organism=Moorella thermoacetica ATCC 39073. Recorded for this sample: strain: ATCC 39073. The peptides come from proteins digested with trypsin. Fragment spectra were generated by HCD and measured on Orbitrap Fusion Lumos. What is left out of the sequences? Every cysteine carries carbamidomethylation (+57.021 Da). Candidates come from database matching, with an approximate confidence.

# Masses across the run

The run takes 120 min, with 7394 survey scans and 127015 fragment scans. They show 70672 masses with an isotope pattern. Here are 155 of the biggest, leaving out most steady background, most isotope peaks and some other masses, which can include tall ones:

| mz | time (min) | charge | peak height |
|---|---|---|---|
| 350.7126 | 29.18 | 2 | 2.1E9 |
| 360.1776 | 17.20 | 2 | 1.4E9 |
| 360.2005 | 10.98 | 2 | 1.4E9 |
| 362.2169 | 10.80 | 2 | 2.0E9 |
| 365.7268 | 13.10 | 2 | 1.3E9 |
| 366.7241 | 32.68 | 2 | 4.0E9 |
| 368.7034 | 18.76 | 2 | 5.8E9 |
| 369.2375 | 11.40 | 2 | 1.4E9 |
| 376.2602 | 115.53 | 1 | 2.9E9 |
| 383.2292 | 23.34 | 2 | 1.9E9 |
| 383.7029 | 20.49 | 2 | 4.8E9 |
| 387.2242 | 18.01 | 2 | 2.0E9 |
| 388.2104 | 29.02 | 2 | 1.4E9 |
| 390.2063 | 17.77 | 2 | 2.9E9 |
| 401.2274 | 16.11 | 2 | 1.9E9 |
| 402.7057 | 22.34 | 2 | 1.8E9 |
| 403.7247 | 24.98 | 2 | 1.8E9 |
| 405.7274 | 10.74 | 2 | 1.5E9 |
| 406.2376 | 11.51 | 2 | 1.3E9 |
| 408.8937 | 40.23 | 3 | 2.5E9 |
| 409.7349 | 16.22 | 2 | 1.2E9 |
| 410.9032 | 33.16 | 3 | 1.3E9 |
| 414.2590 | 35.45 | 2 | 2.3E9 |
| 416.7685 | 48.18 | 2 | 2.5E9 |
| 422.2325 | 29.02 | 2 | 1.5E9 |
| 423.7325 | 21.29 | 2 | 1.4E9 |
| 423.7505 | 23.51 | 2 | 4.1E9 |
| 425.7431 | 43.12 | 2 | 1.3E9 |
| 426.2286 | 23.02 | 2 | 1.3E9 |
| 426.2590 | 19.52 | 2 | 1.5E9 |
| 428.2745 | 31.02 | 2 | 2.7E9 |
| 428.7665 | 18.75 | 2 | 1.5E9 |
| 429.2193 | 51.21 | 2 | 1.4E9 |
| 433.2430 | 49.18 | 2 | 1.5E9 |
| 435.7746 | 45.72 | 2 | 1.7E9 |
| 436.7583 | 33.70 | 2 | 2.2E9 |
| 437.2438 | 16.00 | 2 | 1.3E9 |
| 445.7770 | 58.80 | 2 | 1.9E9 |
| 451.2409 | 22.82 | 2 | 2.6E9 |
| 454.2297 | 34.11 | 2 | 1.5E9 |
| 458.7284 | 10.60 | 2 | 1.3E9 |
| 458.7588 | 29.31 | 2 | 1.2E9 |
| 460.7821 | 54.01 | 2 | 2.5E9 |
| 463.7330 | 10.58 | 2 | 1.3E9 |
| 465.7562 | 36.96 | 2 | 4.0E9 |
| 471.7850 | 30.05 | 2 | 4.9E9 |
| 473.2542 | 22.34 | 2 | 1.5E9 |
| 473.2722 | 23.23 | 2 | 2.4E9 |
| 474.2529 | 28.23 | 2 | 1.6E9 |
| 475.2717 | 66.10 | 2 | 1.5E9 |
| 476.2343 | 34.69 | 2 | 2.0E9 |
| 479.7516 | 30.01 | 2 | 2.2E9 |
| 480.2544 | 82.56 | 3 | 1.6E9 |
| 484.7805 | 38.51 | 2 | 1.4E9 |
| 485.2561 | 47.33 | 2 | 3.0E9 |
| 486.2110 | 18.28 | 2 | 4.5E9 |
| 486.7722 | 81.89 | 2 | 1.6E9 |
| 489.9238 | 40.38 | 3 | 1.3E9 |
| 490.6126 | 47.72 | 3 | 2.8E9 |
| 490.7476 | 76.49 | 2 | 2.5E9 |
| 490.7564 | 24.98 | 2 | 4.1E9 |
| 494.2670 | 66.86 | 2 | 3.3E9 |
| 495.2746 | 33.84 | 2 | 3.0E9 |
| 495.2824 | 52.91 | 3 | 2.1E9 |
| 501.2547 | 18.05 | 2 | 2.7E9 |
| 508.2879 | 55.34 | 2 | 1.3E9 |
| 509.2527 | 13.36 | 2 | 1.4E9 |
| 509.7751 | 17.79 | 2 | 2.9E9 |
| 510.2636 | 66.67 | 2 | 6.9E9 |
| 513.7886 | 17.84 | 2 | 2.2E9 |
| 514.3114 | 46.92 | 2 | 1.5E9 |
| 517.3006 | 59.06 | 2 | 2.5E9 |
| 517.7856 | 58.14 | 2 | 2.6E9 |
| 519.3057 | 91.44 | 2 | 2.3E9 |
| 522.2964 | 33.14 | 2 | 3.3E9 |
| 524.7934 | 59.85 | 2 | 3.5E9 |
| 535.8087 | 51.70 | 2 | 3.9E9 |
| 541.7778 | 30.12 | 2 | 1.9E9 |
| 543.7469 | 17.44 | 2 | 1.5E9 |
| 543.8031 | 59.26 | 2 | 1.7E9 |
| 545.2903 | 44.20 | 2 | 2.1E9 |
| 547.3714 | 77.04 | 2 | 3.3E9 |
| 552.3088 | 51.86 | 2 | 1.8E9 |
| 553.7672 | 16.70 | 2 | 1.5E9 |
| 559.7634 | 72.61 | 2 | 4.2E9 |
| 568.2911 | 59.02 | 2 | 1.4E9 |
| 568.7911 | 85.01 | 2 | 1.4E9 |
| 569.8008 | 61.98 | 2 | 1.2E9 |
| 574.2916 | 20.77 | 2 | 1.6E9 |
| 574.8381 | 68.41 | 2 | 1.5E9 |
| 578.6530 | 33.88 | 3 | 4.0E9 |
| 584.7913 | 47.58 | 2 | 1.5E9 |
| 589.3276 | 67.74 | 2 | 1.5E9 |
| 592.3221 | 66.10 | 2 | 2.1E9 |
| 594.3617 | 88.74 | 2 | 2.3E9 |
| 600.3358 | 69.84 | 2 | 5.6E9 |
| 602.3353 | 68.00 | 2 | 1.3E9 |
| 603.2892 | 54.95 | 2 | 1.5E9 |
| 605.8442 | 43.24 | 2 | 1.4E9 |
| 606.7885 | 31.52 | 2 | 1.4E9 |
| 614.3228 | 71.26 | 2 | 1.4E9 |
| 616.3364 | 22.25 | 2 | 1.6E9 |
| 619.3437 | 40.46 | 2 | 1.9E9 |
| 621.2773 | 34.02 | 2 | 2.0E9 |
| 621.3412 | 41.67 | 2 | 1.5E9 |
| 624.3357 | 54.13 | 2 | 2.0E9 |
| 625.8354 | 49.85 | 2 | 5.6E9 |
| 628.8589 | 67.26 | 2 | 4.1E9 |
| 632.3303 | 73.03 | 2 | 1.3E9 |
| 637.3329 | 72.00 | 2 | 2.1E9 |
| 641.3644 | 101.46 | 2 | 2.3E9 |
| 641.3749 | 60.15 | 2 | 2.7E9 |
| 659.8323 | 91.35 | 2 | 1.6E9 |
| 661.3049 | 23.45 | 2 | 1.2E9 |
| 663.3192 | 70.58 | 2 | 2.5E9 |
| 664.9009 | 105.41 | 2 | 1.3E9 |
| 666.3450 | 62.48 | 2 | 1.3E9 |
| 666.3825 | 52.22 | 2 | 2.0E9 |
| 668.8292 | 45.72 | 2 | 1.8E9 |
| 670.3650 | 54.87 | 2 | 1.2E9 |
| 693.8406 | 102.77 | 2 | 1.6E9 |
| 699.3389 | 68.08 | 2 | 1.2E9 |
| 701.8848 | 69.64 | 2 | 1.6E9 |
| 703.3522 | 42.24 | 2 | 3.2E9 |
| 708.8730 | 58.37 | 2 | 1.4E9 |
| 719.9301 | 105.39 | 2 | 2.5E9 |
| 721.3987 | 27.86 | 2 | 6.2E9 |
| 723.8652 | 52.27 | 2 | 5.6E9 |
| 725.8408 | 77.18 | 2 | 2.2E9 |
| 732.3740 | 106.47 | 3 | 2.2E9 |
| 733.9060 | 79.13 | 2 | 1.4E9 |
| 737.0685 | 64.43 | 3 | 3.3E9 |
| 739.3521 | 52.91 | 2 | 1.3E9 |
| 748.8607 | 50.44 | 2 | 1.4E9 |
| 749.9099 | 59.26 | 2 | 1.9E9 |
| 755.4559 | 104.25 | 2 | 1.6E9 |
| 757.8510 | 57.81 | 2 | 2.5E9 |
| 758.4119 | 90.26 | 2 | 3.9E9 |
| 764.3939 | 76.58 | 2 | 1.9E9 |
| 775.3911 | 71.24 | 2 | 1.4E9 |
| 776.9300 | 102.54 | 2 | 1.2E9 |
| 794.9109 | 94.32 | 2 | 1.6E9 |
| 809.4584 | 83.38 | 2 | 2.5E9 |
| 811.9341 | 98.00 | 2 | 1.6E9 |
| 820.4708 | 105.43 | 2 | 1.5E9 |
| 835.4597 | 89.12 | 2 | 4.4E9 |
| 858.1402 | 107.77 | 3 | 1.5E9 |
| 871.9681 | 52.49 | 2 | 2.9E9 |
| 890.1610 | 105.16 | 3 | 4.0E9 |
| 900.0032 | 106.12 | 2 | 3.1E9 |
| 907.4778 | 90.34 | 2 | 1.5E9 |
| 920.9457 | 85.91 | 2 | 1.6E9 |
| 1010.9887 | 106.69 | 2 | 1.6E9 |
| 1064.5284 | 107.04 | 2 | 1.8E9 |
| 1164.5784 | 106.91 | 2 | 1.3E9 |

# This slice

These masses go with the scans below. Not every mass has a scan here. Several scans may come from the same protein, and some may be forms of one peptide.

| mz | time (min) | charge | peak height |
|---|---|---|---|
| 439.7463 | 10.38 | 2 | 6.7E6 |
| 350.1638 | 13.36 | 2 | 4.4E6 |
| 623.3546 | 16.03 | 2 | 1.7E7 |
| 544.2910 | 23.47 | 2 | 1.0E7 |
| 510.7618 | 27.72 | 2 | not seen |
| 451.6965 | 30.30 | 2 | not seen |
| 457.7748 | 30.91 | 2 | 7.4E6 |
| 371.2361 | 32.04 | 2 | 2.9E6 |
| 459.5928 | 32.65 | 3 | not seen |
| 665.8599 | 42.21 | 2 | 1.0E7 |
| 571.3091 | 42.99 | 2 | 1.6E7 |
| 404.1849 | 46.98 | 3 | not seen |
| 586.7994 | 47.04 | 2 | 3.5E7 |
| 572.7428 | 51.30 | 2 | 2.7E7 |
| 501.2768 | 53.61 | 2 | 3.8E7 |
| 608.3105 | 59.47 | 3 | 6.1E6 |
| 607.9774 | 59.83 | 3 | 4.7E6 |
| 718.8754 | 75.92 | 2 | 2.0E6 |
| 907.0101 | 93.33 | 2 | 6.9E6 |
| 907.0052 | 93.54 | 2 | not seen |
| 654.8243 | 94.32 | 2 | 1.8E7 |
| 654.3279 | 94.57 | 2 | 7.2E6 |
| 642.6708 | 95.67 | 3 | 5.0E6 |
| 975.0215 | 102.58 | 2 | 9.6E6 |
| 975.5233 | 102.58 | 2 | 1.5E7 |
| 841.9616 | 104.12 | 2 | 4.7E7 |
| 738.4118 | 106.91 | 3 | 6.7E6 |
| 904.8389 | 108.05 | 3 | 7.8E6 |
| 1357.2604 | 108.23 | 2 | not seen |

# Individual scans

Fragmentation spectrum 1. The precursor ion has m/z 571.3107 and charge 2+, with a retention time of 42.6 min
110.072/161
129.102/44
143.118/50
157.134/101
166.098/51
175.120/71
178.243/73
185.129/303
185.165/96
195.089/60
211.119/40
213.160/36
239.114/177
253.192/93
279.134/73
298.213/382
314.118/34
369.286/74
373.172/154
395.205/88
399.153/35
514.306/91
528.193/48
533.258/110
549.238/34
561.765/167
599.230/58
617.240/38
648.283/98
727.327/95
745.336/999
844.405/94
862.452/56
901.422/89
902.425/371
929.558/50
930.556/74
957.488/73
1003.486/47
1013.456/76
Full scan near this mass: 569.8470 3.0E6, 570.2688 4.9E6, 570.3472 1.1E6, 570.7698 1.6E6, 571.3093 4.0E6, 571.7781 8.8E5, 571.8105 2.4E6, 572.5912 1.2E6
What each peak is: 745.336 is y7, 298.213 is b3, 185.129 is b2, 373.172 is y7²⁺, 533.258 is y5, 157.134 is a2, 648.283 is y6, 185.165 is int. LV-CO, 727.327 is y7-H2O, 844.405 is y8, 957.488 is y9, 599.230 is int. PDGEEA, 528.193 is int. PDGEE, 129.102 is y1-H2O, 213.160 is int. LV, 399.153 is int. PDGE
Peptide: LALVPDGEEAK
Certainty: near certain
Other contenders: -
From: 3-dehydroquinate synthase (aroB, Q2RI75)

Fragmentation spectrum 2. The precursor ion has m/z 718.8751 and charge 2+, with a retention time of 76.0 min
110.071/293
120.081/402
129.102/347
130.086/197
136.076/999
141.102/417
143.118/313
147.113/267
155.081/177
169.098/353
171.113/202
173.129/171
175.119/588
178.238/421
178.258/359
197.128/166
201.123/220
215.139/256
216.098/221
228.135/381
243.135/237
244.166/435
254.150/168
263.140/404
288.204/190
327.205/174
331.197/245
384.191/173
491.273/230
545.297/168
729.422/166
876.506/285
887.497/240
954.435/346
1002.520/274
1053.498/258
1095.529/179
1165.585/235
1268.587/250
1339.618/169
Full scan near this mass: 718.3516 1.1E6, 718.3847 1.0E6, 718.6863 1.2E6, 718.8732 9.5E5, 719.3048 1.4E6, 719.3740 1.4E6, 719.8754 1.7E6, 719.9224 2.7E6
What each peak is: 136.076 is imm. Y, 175.119 is y1, 244.166 is a3, 1002.520 is y10, 887.497 is y9, 1165.585 is y11, 327.205 is int. ALAA, 254.150 is b3-H2O, 545.297 is y5, 729.422 is y7
Peptide: ASLYDSALAAGIER
Certainty: very likely
Other contenders: -
From: 3-dehydroquinate synthase (aroB, Q2RI75)

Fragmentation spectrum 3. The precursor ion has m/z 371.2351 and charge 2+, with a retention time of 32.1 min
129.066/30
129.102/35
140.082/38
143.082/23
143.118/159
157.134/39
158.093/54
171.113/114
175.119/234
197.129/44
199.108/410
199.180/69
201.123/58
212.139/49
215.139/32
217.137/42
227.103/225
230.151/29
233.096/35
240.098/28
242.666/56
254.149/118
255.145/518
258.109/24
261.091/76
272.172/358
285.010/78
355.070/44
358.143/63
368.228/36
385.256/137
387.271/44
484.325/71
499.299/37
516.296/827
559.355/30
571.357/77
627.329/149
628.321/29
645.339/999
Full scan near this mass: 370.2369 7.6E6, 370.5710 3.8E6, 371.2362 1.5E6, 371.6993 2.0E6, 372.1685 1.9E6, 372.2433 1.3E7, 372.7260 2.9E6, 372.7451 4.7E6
What each peak is: 175.119 is y1, 143.118 is a2, 171.113 is b2, 571.357 is y5, 484.325 is y4, 242.666 is y4²⁺, 158.093 is y1-NH3, 387.271 is y3, 230.151 is a3
Peptide: GLSPLVR
Certainty: very likely
Other contenders: -
From: RNA methyltransferase TrmH, group 3 (Moth_2481, Q2RFM6)

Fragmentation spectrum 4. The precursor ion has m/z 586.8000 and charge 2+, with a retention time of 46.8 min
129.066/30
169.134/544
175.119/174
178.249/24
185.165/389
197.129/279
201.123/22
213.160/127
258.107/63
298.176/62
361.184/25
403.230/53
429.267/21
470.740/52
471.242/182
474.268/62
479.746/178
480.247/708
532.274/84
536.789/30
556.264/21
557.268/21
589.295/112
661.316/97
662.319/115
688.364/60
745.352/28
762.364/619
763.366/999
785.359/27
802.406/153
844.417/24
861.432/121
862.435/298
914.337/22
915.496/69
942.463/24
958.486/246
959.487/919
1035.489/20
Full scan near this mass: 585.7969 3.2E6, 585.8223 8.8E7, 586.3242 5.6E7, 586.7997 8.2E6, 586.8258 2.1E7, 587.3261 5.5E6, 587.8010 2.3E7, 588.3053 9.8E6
What each peak is: 175.119 is y1, 802.406 is y7, 589.295 is y5, 915.496 is y8, 258.107 is b3, 474.268 is y4, 688.364 is y6, 129.066 is b2, 361.184 is y3
Peptide: AGELNVDLGER
Certainty: very likely
Other contenders: -
From: 3-dehydroquinate synthase (aroB, Q2RI75)
Likely interfering peptide: VLPVTEEIDR/2 at m/z 585.82, with 213.160 is b2, 403.230 is y3, 532.274 is y4, 661.316 is y5, 762.364 is y6, 861.432 is y7, 958.486 is y8

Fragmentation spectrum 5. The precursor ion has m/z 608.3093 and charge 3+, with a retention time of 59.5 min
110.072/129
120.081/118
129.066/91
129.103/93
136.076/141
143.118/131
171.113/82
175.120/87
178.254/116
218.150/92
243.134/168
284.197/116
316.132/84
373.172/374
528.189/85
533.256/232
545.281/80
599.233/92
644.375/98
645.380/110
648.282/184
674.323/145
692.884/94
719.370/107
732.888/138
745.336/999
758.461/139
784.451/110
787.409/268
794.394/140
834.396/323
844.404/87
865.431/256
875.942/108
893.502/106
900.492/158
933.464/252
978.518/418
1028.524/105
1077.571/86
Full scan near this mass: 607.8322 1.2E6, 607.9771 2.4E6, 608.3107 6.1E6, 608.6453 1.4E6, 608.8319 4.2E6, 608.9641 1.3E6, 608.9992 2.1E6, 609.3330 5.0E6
What each peak is: 745.336 is y7, 978.518 is b10, 373.172 is y7²⁺, 865.431 is b9, 533.256 is y5, 648.282 is y6, 794.394 is b8, 110.072 is imm. H, 120.081 is imm. F, 284.197 is int. ALV, 875.942 is y17²⁺, 1028.524 is y10, 129.103 is y1-H2O, 599.233 is int. PDGEEA, 218.150 is y2, 129.066 is b2, 844.404 is y8, 316.132 is y6-NH3²⁺
Peptide: AGGFNPHLALVPDGEEAK with an M+1 precursor
Certainty: near certain
Other contenders: -
From: 3-dehydroquinate synthase (aroB, Q2RI75)

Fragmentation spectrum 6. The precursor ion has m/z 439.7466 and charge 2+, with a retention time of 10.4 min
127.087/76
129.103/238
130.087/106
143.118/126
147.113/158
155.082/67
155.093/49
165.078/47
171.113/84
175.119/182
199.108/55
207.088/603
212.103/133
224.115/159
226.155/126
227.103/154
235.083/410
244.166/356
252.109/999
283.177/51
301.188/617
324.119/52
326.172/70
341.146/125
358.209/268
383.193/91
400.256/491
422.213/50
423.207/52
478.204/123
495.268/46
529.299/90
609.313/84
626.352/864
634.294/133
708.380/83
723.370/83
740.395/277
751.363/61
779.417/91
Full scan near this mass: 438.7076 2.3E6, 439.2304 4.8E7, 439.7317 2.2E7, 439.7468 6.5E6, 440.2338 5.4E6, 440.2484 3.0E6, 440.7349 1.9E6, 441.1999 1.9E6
What each peak is: 358.209 is y4, 129.103 is y1-H2O, 147.113 is y1, 143.118 is a2, 130.087 is y1-NH3, 779.417 is y8, 171.113 is b2, 609.313 is y6, 708.380 is y7, 495.268 is y5
Peptide: VAVNHPGGK
Certainty: very likely
Other contenders: -
From: 3-dehydroquinate synthase (aroB, Q2RI75)
Likely interfering peptide: HNPEVGPK/2 at m/z 439.23, with 244.166 is y2, 252.109 is b2, 301.188 is y3, 400.256 is y4, 478.204 is b4, 529.299 is y5, 626.352 is y6, 634.294 is b6, 740.395 is y7

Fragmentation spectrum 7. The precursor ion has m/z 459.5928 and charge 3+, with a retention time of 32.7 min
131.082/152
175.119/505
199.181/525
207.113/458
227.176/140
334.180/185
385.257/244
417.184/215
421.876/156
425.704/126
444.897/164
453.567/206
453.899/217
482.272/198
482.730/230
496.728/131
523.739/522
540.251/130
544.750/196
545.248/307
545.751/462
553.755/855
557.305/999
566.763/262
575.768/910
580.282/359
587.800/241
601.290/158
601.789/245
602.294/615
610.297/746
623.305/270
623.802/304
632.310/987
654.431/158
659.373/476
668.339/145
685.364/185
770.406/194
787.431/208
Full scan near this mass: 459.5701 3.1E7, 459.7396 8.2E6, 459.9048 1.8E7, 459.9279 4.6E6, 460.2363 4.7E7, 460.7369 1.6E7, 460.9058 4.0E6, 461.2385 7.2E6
What each peak is: 175.119 is y1, 385.257 is y3, 654.431 is y6, 131.082 is a2
Peptide: SAEAVGAHGVIIPR
Certainty: toss-up
Other contenders: -
From: RNA methyltransferase TrmH, group 3 (Moth_2481, Q2RFM6), if the peptide is right

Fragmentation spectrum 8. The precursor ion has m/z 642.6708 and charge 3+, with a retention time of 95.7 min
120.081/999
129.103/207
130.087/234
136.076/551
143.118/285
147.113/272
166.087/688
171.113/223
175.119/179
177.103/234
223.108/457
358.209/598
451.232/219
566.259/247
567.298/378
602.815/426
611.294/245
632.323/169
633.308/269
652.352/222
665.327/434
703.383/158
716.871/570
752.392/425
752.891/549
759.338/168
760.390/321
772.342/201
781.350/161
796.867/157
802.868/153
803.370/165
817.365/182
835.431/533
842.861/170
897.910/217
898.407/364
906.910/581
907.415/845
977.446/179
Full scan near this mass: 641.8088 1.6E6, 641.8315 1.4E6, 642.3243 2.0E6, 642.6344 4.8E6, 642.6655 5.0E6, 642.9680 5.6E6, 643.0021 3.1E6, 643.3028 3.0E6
What each peak is: 120.081 is imm. F, 166.087 is y1, 716.871 is b14²⁺, 752.891 is b15²⁺ isotope, 223.108 is y2, 602.815 is b12²⁺, 752.392 is b15²⁺, 567.298 is b11²⁺, 143.118 is a2, 171.113 is b2, 652.352 is b13²⁺
Peptide: AVLNFGHTVGHAVEAVTGF
Certainty: very likely
Other contenders: -
From: 3-dehydroquinate synthase (aroB, Q2RI75)

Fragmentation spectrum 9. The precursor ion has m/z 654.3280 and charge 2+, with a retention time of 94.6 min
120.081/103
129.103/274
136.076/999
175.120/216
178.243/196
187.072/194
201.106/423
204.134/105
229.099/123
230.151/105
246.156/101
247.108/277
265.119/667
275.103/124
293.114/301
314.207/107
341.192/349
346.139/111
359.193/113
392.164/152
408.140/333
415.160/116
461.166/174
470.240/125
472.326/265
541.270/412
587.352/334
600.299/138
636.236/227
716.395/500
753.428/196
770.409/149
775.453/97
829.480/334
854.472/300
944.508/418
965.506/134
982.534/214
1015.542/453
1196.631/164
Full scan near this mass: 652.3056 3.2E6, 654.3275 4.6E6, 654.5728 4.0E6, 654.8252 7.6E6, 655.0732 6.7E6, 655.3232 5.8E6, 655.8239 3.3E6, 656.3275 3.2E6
What each peak is: 136.076 is imm. Y, 265.119 is a2, 716.395 is y6, 1015.542 is y9, 944.508 is y8, 587.352 is y5, 829.480 is y7, 293.114 is b2, 472.326 is y4, 175.120 is y1, 187.072 is int. AD, 461.166 is b4-H2O, 275.103 is b2-H2O, 346.139 is b3-H2O, 246.156 is y2
Peptide: EYADLEDLLAR
Certainty: near certain
Other contenders: -
From: RNA methyltransferase TrmH, group 3 (Moth_2481, Q2RFM6)

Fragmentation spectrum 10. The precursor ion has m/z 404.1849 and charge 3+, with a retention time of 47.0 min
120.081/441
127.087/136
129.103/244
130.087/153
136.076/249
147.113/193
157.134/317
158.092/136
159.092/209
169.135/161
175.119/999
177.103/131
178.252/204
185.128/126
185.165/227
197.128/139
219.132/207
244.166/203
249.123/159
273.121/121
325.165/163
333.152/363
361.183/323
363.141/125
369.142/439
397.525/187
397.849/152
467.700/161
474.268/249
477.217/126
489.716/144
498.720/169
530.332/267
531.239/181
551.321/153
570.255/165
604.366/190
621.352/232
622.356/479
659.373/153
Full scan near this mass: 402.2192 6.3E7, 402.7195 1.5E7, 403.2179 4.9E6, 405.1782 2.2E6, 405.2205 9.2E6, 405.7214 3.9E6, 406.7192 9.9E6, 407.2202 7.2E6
Compared with scan 4, the neutral mass is about 37.95 Da heavier. The peaks in common include scan 4's y1, y3 and y4.
What each peak is: 175.119 is y1, 361.183 is y3, 474.268 is y4, 570.255 is y10²⁺, 158.092 is y1-NH3, 477.217 is y8²⁺
Peptide: AGELNVDLGER and a calcium ion in place of two protons (+37.947 Da), position not fixed by the fragments
Certainty: very likely
Other contenders: -
From: 3-dehydroquinate synthase (aroB, Q2RI75)

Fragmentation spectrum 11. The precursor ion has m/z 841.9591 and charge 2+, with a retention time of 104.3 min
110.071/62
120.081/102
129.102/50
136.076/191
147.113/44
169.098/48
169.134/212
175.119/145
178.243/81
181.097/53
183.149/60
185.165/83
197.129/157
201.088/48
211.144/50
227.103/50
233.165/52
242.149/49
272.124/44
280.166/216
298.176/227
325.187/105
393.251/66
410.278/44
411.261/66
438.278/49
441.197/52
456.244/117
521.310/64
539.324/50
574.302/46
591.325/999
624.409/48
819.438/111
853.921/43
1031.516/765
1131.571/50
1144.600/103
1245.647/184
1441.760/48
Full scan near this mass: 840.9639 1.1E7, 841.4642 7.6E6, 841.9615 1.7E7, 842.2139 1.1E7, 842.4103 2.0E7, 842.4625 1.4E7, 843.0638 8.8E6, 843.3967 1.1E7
What each peak is: 591.325 is y5, 1031.516 is y9, 298.176 is int. PVT, 280.166 is int. PVT-H2O, 169.134 is int. PV-CO, 1245.647 is y11, 197.129 is int. PV, 175.119 is y1, 819.438 is y7, 1144.600 is y10, 120.081 is imm. F, 411.261 is int. LPVT, 521.310 is b6-H2O, 183.149 is int. LP-CO, 441.197 is int. PDLD, 539.324 is b6, 211.144 is int. LP, 242.149 is b3, 169.098 is int. PA, 1441.760 is y13, 574.302 is y5-NH3
Peptide: AGLPVTLPDLDPATFR
Certainty: very likely
Other contenders: -
From: 3-dehydroquinate synthase (aroB, Q2RI75)

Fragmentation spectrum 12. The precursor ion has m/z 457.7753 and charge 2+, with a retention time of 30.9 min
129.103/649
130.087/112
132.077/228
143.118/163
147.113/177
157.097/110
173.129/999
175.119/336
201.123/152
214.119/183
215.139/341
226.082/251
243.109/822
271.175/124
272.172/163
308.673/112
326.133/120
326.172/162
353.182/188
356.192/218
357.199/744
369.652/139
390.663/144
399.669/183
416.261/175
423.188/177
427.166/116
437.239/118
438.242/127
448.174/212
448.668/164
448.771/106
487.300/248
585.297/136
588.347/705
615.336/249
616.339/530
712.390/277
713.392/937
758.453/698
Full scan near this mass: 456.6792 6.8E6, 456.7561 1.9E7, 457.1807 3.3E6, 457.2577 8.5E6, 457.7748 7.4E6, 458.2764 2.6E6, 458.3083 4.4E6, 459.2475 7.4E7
What each peak is: 588.347 is y6, 758.453 is y8, 129.103 is a2, 175.119 is y1, 487.300 is y5, 214.119 is b3, 416.261 is y4, 157.097 is b2, 448.771 is p-H2O²⁺
Peptide: GVGLTAAVAR
Certainty: near certain
Other contenders: -
From: RNA methyltransferase TrmH, group 3 (Moth_2481, Q2RFM6)

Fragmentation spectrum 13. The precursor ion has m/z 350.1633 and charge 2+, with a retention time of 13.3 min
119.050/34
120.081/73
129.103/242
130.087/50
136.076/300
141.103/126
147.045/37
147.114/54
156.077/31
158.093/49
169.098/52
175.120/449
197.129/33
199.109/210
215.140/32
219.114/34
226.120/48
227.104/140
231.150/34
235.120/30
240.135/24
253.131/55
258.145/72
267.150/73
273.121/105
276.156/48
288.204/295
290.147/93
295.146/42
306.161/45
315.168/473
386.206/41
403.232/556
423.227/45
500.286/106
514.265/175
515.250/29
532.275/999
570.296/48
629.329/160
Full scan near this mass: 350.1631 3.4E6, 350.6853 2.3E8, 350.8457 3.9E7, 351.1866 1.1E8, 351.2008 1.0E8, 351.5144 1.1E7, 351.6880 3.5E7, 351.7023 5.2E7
What each peak is: 120.081 is imm. F, 253.131 is y2, 158.093 is a3, 156.077 is y1, 235.120 is y2-H2O
Peptide: AGGFNPH
Certainty: long shot
Other contenders: -
From: 3-dehydroquinate synthase (aroB, Q2RI75), if the peptide is right

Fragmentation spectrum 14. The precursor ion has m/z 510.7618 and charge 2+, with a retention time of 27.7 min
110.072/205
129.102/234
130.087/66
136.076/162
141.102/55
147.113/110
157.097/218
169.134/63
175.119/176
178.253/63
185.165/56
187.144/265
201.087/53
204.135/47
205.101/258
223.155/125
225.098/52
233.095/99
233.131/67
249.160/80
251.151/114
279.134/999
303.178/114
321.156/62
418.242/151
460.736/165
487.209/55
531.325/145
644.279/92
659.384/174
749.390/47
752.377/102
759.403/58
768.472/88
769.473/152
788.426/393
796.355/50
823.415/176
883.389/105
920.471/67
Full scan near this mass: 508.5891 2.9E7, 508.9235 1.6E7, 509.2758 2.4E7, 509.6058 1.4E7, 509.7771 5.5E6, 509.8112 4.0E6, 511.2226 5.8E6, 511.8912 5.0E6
What each peak is: 788.426 is y7, 205.101 is a2, 175.119 is y1, 659.384 is y6, 418.242 is y4, 531.325 is y5, 233.095 is b2
Peptide: TMEQLATAR
Certainty: near certain
Other contenders: -
From: Uncharacterized protein (Moth_1129, Q2RJE6)

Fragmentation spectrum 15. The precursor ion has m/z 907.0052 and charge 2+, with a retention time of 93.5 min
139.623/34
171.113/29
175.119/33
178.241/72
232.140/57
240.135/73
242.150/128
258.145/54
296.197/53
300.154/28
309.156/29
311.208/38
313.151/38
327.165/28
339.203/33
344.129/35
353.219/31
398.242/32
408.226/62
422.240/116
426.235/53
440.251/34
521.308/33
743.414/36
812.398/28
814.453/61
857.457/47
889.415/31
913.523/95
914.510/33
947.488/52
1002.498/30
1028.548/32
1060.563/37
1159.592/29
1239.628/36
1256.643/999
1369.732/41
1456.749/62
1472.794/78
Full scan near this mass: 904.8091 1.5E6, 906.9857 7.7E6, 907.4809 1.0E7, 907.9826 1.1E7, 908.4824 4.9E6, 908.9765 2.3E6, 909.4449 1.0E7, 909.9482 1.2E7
What each peak is: 242.150 is b2, 1472.794 is y15, 947.488 is y10, 1060.563 is y11, 521.308 is b5-H2O
Peptide: IQVPTTLLAQVDSSVGGK
Certainty: toss-up
Other contenders: -
From: 3-dehydroquinate synthase (aroB, Q2RI75), if the peptide is right

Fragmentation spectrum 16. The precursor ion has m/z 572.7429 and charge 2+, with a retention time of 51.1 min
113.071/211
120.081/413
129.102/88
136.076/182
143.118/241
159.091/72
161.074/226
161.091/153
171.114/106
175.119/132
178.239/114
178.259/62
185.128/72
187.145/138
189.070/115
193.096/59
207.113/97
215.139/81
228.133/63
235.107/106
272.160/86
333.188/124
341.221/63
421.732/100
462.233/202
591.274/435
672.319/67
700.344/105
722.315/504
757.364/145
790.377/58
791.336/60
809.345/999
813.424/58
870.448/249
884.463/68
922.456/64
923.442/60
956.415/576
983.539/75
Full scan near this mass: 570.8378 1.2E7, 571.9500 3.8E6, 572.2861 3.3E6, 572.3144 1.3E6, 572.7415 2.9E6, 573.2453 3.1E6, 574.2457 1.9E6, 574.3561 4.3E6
What each peak is: 809.345 is y7, 956.415 is y8, 722.315 is y6, 591.274 is y5, 120.081 is imm. F, 161.074 is a2, 462.233 is y4, 175.119 is y1, 333.188 is y3, 189.070 is b2, 235.107 is int. FS, 207.113 is int. FS-CO, 791.336 is y7-H2O
Peptide: GMFSMEETGR
Certainty: near certain
Other contenders: -
From: 3-dehydroquinate synthase (aroB, Q2RI75)

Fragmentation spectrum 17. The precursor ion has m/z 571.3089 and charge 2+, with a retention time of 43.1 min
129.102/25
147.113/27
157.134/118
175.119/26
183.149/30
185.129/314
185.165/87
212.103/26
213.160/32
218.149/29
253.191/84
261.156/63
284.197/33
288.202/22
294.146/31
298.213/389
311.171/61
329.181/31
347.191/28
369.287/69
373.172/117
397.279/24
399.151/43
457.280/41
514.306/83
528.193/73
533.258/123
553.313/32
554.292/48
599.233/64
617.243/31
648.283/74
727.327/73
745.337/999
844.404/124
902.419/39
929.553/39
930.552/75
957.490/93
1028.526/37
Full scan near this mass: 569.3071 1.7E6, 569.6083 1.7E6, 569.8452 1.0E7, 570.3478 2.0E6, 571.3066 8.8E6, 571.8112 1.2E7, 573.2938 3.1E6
Same precursor as scan 1 and at about the same time. The peaks in common include scan 1's b2, b3, y5, y6, y7, y7²⁺, y8 and y9.
What each peak is: 745.337 is y7, 298.213 is b3, 185.129 is b2, 844.404 is y8, 533.258 is y5, 157.134 is a2, 373.172 is y7²⁺, 957.490 is y9, 185.165 is int. LV-CO, 648.283 is y6, 528.193 is int. PDGEE, 727.327 is y7-H2O, 369.287 is a4, 599.233 is int. PDGEEA, 399.151 is int. PDGE, 1028.526 is y10, 284.197 is int. ALV, 213.160 is int. LV, 329.181 is y3-H2O, 218.149 is y2, 347.191 is y3, 147.113 is y1, 129.102 is y1-H2O, 397.279 is b4
Peptide: LALVPDGEEAK
Certainty: near certain
Other contenders: -
From: 3-dehydroquinate synthase (aroB, Q2RI75)

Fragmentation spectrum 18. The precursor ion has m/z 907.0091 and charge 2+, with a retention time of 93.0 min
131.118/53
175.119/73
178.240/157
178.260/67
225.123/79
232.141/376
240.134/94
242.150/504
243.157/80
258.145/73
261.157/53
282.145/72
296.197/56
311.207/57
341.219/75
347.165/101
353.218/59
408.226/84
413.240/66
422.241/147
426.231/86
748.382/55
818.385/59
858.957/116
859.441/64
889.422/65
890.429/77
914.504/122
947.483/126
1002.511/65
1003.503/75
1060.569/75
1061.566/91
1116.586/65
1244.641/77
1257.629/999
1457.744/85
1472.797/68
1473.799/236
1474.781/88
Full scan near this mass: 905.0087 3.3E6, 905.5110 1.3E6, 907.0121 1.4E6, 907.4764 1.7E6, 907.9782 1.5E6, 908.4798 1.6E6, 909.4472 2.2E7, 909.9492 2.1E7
What each peak is: 242.150 is b2, 947.483 is y10, 1061.566 is y11 isotope, 225.123 is b2-NH3, 341.219 is b3, 1060.569 is y11, 1472.797 is y15, 413.240 is int. PTTL, 748.382 is y8, 261.157 is y3
Peptide: IQVPTTLLAQVDSSVGGK
Certainty: very likely
Other contenders: -
From: 3-dehydroquinate synthase (aroB, Q2RI75)

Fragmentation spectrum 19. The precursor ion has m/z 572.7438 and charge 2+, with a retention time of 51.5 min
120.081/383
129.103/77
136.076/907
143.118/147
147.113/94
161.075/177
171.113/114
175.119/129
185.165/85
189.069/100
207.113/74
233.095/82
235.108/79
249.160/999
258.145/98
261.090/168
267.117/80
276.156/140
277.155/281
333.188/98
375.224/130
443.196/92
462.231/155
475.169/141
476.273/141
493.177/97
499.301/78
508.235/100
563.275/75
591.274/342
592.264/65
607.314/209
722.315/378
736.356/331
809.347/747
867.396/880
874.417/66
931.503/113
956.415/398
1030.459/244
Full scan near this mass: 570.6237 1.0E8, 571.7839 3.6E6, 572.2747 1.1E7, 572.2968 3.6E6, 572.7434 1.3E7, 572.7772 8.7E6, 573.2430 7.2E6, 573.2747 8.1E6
Same precursor as scan 16 and at about the same time. Recurring here: scan 16's b2, y1, y3, y4, y5, y6, y7 and y8.
What each peak is: 809.347 is y7, 956.415 is y8, 120.081 is imm. F, 722.315 is y6, 591.274 is y5, 161.075 is a2, 462.231 is y4, 175.119 is y1, 189.069 is b2, 333.188 is y3
Peptide: GMFSMEETGR
Certainty: near certain
Other contenders: -
From: 3-dehydroquinate synthase (aroB, Q2RI75)
Likely interfering peptide: LYMEMTVEK/2 at m/z 572.27, with 147.113 is y1, 276.156 is y2, 277.155 is b2, 375.224 is y3, 476.273 is y4, 607.314 is y5, 736.356 is y6, 867.396 is y7, 1030.459 is y8

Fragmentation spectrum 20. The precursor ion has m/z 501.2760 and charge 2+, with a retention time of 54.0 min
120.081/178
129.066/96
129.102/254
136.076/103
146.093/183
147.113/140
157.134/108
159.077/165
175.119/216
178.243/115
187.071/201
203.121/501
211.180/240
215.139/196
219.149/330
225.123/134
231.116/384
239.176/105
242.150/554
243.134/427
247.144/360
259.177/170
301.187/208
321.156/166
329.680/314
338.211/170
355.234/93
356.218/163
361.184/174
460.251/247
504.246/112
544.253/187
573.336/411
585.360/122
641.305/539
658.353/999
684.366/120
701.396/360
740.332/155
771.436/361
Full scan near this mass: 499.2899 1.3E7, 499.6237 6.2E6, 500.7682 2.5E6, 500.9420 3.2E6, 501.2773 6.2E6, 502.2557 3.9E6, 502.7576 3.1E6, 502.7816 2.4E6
What each peak is: 658.353 is y6, 203.121 is a2, 231.116 is b2, 771.436 is y7, 329.680 is y6²⁺, 175.119 is y1
Peptide: MVLPESLGR
Certainty: likely
Other contenders: DALQLVGER with an M+1 precursor [long shot]
From: 3-dehydroquinate synthase (aroB, Q2RI75), if the peptide is right

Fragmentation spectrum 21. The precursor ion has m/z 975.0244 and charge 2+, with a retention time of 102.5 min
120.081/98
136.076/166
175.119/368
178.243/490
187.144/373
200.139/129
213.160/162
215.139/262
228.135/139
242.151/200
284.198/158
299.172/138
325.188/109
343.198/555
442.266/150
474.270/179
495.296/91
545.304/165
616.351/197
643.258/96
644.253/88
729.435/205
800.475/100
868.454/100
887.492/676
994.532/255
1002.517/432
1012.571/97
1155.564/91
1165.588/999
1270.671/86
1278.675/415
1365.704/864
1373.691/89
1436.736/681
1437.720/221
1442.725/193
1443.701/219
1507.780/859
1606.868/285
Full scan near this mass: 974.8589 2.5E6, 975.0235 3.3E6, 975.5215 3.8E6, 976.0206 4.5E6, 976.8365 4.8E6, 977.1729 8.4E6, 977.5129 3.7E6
Against scan 2, the neutral mass is about 512.30 Da heavier. Shared peaks include that scan's y1, y5, y7, y9, y10 and y11.
What each peak is: 1165.588 is y11, 1365.704 is y13, 1507.780 is y15, 1436.736 is y14, 887.492 is y9, 343.198 is b3, 1002.517 is y10, 1278.675 is y12, 187.144 is a2, 175.119 is y1, 1606.868 is y16, 215.139 is b2, 729.435 is y7, 242.151 is int. LQ, 616.351 is y6, 474.270 is y4, 136.076 is imm. Y, 545.304 is y5, 442.266 is b4, 228.135 is int. QV, 299.172 is int. QVA, 200.139 is int. QV-CO, 325.188 is b3-H2O, 800.475 is y8, 495.296 is b5-H2O
Peptide: TLQVAASLYDSALAAGIER
Certainty: near certain
Other contenders: -
From: 3-dehydroquinate synthase (aroB, Q2RI75)

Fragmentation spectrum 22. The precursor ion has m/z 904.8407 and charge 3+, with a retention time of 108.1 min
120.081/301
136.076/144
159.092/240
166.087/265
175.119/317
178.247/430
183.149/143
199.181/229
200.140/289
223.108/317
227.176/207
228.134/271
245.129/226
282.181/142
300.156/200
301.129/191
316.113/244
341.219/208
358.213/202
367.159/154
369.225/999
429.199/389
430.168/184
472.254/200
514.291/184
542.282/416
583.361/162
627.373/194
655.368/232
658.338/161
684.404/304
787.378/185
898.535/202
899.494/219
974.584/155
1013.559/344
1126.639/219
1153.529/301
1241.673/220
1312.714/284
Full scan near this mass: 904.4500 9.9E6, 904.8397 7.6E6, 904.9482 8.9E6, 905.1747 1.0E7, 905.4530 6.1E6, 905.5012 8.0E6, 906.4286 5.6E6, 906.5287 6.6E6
What each peak is: 369.225 is y3, 1013.559 is y9, 175.119 is y1, 684.404 is y6, 120.081 is imm. F, 200.140 is a2, 1312.714 is y12, 228.134 is b2, 199.181 is int. LI-CO, 1241.673 is y11, 1126.639 is y10, 341.219 is b3, 227.176 is int. LI, 898.535 is y8, 300.156 is int. IAD, 583.361 is y5, 136.076 is imm. Y, 282.181 is int. PLA
Peptide: NLIGAFYQPLAVIADLDTLTTLPPR
Certainty: very likely
Other contenders: -
From: 3-dehydroquinate synthase (aroB, Q2RI75)

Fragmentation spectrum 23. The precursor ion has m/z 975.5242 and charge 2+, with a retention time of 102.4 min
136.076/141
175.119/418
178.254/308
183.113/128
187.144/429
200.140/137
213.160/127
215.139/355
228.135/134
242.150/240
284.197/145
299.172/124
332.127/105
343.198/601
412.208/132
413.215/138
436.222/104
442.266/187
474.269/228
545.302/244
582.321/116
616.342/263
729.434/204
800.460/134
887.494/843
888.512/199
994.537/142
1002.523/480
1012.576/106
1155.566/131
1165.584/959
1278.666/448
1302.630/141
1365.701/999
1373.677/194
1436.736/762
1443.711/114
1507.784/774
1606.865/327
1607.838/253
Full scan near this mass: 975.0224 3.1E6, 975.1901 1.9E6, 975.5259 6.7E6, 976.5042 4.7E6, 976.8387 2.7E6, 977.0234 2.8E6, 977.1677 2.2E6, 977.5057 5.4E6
What each peak is: 1365.701 is y13, 1165.584 is y11, 887.494 is y9, 1507.784 is y15, 1436.736 is y14, 343.198 is b3, 1002.523 is y10, 1278.666 is y12, 187.144 is a2, 175.119 is y1, 215.139 is b2, 616.342 is y6, 545.302 is y5, 242.150 is int. LQ, 474.269 is y4, 442.266 is b4, 136.076 is imm. Y, 200.140 is int. QV-CO, 228.135 is int. QV, 800.460 is y8, 299.172 is int. QVA
Peptide: TLQVAASLYDSALAAGIER with an M+1 precursor
Certainty: near certain
Other contenders: -
From: 3-dehydroquinate synthase (aroB, Q2RI75)

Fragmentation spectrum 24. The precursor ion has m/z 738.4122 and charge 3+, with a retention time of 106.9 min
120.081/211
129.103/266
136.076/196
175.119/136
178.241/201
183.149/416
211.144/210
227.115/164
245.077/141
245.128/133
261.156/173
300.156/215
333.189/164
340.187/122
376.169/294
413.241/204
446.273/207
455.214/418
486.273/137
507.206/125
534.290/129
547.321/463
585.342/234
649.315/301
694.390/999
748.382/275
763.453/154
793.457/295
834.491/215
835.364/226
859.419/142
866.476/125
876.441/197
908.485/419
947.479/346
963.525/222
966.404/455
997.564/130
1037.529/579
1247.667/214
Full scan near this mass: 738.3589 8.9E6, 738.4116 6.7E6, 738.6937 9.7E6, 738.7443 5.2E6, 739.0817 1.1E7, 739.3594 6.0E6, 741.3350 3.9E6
Compared with scan 18, this peptide measures about 400.21 Da heavier. Recurring here: that scan's y3, y8 and y10.
What each peak is: 947.479 is y10, 649.315 is y7, 748.382 is y8, 129.103 is a2, 120.081 is imm. F, 876.441 is y9, 261.156 is y3, 859.419 is y9-NH3, 534.290 is y6
Peptide: GVPFIQVPTTLLAQVDSSVGGK
Certainty: very likely
Other contenders: -
From: 3-dehydroquinate synthase (aroB, Q2RI75)

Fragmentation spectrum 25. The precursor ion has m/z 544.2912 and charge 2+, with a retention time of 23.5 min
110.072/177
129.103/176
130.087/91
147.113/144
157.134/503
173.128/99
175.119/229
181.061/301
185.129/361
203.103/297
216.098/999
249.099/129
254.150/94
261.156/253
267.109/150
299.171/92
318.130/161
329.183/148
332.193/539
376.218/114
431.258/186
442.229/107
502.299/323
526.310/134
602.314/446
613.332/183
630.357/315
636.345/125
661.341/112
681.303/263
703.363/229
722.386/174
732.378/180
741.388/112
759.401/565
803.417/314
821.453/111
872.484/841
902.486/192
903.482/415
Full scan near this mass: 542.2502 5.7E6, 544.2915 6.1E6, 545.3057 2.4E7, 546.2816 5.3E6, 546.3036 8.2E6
What each peak is: 216.098 is b2, 872.484 is y9, 759.401 is y8, 332.193 is y4, 502.299 is y6, 630.357 is y7, 261.156 is y3, 431.258 is y5, 613.332 is y7-NH3, 129.103 is y1-H2O, 329.183 is b3, 147.113 is y1, 741.388 is y8-H2O, 442.229 is int. LEQA, 299.171 is int. QAV, 130.087 is y1-NH3
Peptide: SQLEQAVAGGK
Certainty: near certain
Other contenders: -
From: Uncharacterized protein (Moth_1129, Q2RJE6)
Likely interfering peptide: AIVAATTHFR/2 at m/z 543.81, with 175.119 is y1, 185.129 is b2, 661.341 is y5, 732.378 is y6, 803.417 is y7, 902.486 is y8

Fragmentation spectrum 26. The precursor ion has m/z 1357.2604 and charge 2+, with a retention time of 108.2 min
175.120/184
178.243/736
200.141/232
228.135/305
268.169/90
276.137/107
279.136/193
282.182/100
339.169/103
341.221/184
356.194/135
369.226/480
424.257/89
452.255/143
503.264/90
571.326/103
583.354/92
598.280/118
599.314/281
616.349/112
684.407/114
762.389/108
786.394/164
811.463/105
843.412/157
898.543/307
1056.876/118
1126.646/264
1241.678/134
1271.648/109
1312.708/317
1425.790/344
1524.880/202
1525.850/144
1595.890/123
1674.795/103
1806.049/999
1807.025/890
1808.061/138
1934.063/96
What each peak is: 1806.049 is y17, 369.226 is y3, 1425.790 is y13, 1312.708 is y12, 898.543 is y8, 228.135 is b2, 599.314 is b6-NH3, 1126.646 is y10, 200.141 is a2, 1524.880 is y14, 175.120 is y1, 341.221 is b3, 452.255 is b5-NH3, 1241.678 is y11, 1595.890 is y15, 684.407 is y6, 616.349 is b6, 762.389 is b7-NH3, 276.137 is int. GAF, 282.182 is int. PLA, 1934.063 is y18, 583.354 is y5
Peptide: NLIGAFYQPLAVIADLDTLTTLPPR with an M+1 precursor
Certainty: near certain
Other contenders: -
From: 3-dehydroquinate synthase (aroB, Q2RI75)

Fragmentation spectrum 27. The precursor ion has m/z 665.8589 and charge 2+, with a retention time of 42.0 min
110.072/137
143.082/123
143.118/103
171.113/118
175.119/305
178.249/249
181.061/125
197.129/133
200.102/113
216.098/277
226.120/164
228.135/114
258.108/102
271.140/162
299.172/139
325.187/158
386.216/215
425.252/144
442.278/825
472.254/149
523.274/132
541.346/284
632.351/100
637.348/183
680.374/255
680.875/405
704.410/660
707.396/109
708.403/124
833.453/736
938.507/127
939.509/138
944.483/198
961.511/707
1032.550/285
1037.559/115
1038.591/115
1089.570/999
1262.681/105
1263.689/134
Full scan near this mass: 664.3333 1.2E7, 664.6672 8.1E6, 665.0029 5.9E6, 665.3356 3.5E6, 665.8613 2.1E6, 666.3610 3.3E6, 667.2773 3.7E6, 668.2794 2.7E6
What each peak is: 1089.570 is y10, 442.278 is y4, 833.453 is y7, 961.511 is y8, 704.410 is y6, 175.119 is y1, 1032.550 is y9, 541.346 is y5, 944.483 is y8-NH3, 472.254 is y8-H2O²⁺, 425.252 is y4-NH3, 299.172 is b4, 197.129 is int. VP, 143.082 is b2, 171.113 is int. AV, 228.135 is int. AVG, 200.102 is int. AQ, 143.118 is int. AV-CO, 258.108 is int. QE
Peptide: AAVGAQEYVPVAR
Certainty: near certain
Other contenders: -
From: RNA methyltransferase TrmH, group 3 (Moth_2481, Q2RFM6)

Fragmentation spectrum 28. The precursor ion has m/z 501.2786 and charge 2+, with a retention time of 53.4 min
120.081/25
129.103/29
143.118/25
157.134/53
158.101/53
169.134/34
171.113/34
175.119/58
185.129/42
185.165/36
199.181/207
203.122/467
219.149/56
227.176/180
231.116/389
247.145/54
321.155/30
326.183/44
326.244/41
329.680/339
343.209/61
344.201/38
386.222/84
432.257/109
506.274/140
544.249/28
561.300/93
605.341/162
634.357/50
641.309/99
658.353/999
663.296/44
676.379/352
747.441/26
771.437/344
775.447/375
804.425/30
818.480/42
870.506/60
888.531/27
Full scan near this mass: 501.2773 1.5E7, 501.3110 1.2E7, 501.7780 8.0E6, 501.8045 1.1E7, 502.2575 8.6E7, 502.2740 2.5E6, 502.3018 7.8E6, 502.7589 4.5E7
What each peak is: 658.353 is y6, 203.122 is a2, 231.116 is b2, 771.437 is y7, 329.680 is y6²⁺, 432.257 is y4, 561.300 is y5, 386.222 is y7²⁺, 870.506 is y8, 175.119 is y1, 344.201 is b3, 171.113 is int. LG, 143.118 is int. LG-CO
Peptide: MVLPESLGR
Certainty: near certain
Other contenders: -
From: 3-dehydroquinate synthase (aroB, Q2RI75)
Likely interfering peptide: LLVAVYPAR/2 at m/z 501.31, with 227.176 is b2, 326.244 is b3, 343.209 is y3, 506.274 is y4, 605.341 is y5, 676.379 is y6, 775.447 is y7, 888.531 is y8

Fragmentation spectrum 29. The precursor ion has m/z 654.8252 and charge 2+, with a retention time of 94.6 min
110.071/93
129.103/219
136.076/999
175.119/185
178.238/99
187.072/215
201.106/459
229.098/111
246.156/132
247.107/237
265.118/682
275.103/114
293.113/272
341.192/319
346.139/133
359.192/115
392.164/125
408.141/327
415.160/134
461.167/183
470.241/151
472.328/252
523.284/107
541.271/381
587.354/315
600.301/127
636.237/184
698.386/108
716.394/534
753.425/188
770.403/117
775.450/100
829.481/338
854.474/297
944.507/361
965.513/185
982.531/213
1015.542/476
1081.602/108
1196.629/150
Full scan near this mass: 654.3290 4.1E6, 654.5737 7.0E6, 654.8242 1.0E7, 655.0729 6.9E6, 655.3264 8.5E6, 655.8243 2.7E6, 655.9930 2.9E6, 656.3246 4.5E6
What each peak is: 136.076 is imm. Y, 265.118 is a2, 716.394 is y6, 1015.542 is y9, 944.507 is y8, 829.481 is y7, 587.354 is y5, 293.113 is b2, 472.328 is y4, 187.072 is int. AD, 175.119 is y1, 461.167 is b4-H2O, 346.139 is b3-H2O, 246.156 is y2, 275.103 is b2-H2O, 698.386 is y6-H2O
Peptide: EYADLEDLLAR with an M+1 precursor
Certainty: very likely
Other contenders: -
From: RNA methyltransferase TrmH, group 3 (Moth_2481, Q2RFM6)

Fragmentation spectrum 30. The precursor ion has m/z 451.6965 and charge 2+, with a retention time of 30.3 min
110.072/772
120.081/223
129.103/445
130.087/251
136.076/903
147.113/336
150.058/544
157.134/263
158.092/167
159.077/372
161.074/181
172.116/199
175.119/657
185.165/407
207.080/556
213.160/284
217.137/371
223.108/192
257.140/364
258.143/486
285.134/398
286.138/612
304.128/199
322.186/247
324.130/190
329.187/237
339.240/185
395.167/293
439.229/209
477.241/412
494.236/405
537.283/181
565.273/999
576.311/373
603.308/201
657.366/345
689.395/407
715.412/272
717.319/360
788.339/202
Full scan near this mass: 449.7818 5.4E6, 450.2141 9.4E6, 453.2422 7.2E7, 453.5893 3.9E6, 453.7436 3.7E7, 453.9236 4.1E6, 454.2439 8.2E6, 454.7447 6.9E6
What each peak is: 565.273 is b6, 110.072 is imm. H, 207.080 is y2, 150.058 is y1, 494.236 is b5, 395.167 is b4, 324.130 is b3
Peptide: HGEAVAMGM
Certainty: near certain
Other contenders: -
From: 3-dehydroquinate synthase (aroB, Q2RI75)

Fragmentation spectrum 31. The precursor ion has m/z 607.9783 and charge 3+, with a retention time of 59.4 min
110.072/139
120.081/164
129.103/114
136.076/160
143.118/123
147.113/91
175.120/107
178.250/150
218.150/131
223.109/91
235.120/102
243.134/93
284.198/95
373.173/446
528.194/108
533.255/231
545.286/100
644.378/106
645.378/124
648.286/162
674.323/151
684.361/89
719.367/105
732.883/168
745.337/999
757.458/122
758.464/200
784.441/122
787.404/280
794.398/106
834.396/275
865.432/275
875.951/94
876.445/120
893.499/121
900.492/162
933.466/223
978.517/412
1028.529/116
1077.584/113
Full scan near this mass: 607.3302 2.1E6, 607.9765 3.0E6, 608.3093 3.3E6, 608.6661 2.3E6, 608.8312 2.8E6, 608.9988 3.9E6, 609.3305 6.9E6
Relative to scan 1, this peptide measures about 680.31 Da heavier. Shared peaks include that scan's y5, y6, y7 and y7²⁺. Moved by the same mass: scan 1's b2 to 865.432 (b9 here), b3 to 978.517 (b10 here).
What each peak is: 745.337 is y7, 373.173 is y7²⁺, 978.517 is b10, 865.432 is b9, 533.255 is y5, 120.081 is imm. F, 648.286 is y6, 110.072 is imm. H, 218.150 is y2, 876.445 is y17²⁺ isotope, 1028.529 is y10, 129.103 is y1-H2O, 1077.584 is b11, 528.194 is int. PDGEE, 794.398 is b8, 235.120 is int. PH, 875.951 is y17²⁺, 147.113 is y1
Peptide: AGGFNPHLALVPDGEEAK
Certainty: near certain
Other contenders: -
From: 3-dehydroquinate synthase (aroB, Q2RI75)
Likely interfering peptide: GIIVDIENTSR/2 at m/z 608.83, with 175.120 is y1, 284.198 is b3, 719.367 is y6, 834.396 is y7, 933.466 is y8

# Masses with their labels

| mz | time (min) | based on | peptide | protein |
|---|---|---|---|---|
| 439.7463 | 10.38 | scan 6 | VAVNHPGGK | aroB |
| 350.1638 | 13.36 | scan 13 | AGGFNPH (only a guess) | aroB, if the peptide is right |
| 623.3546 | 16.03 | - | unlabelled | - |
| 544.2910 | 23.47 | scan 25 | SQLEQAVAGGK | Uncharacterized protein (Q2RJE6) |
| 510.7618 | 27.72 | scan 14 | TMEQLATAR | Uncharacterized protein (Q2RJE6) |
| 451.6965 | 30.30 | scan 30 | HGEAVAMGM | aroB |
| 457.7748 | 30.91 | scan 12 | GVGLTAAVAR | RNA methyltransferase TrmH, group 3 (Q2RFM6) |
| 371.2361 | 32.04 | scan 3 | GLSPLVR | RNA methyltransferase TrmH, group 3 (Q2RFM6) |
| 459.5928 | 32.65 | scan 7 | SAEAVGAHGVIIPR (uncertain) | RNA methyltransferase TrmH, group 3 (Q2RFM6), if the peptide is right |
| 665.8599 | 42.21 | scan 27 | AAVGAQEYVPVAR | RNA methyltransferase TrmH, group 3 (Q2RFM6) |
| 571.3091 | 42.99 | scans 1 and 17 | LALVPDGEEAK | aroB |
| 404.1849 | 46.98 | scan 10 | AGELNVDLGER with a calcium ion in place of two protons (+37.947 Da); the site is not settled | aroB |
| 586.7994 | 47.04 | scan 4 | AGELNVDLGER | aroB |
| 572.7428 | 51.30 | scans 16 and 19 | GMFSMEETGR | aroB |
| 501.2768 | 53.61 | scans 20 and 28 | MVLPESLGR | aroB |
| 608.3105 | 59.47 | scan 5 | AGGFNPHLALVPDGEEAK with an M+1 precursor | aroB |
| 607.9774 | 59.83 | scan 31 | AGGFNPHLALVPDGEEAK | aroB |
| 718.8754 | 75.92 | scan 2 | ASLYDSALAAGIER | aroB |
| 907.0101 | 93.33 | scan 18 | IQVPTTLLAQVDSSVGGK | aroB |
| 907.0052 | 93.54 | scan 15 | IQVPTTLLAQVDSSVGGK (uncertain) | aroB, if the peptide is right |
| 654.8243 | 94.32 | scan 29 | EYADLEDLLAR with an M+1 precursor | RNA methyltransferase TrmH, group 3 (Q2RFM6) |
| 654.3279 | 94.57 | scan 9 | EYADLEDLLAR | RNA methyltransferase TrmH, group 3 (Q2RFM6) |
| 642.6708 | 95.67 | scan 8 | AVLNFGHTVGHAVEAVTGF | aroB |
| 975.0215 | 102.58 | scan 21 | TLQVAASLYDSALAAGIER | aroB |
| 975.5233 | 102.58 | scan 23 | TLQVAASLYDSALAAGIER with an M+1 precursor | aroB |
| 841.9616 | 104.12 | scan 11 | AGLPVTLPDLDPATFR | aroB |
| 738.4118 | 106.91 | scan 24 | GVPFIQVPTTLLAQVDSSVGGK | aroB |
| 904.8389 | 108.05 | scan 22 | NLIGAFYQPLAVIADLDTLTTLPPR | aroB |
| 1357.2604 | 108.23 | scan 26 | NLIGAFYQPLAVIADLDTLTTLPPR with an M+1 precursor | aroB |

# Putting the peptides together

- Scans 1, 2, 4, 5, 6, 8, 10, 11, 16, 17, 18, 19, 21, 22, 23, 24, 26, 28, 30 and 31: 14 peptides of 3-dehydroquinate synthase (aroB, Q2RI75). These scans cover residues 2-12, 61-97, 123-178, 243-261, 266-274, 285-294, 302-317 and 333-341 of its 364 residues. Scans 13, 15 and 20 may belong here too.
- Scans 3, 9, 12, 27 and 29: 4 peptides of RNA methyltransferase TrmH, group 3 (Moth_2481, Q2RFM6). These scans cover residues 76-86, 130-152 and 200-206 of its 246 residues. Scan 7 may belong here too.
- Scans 14 and 25: 2 peptides of Uncharacterized protein (Moth_1129, Q2RJE6). These scans cover residues 135-143 and 160-170 of its 197 residues.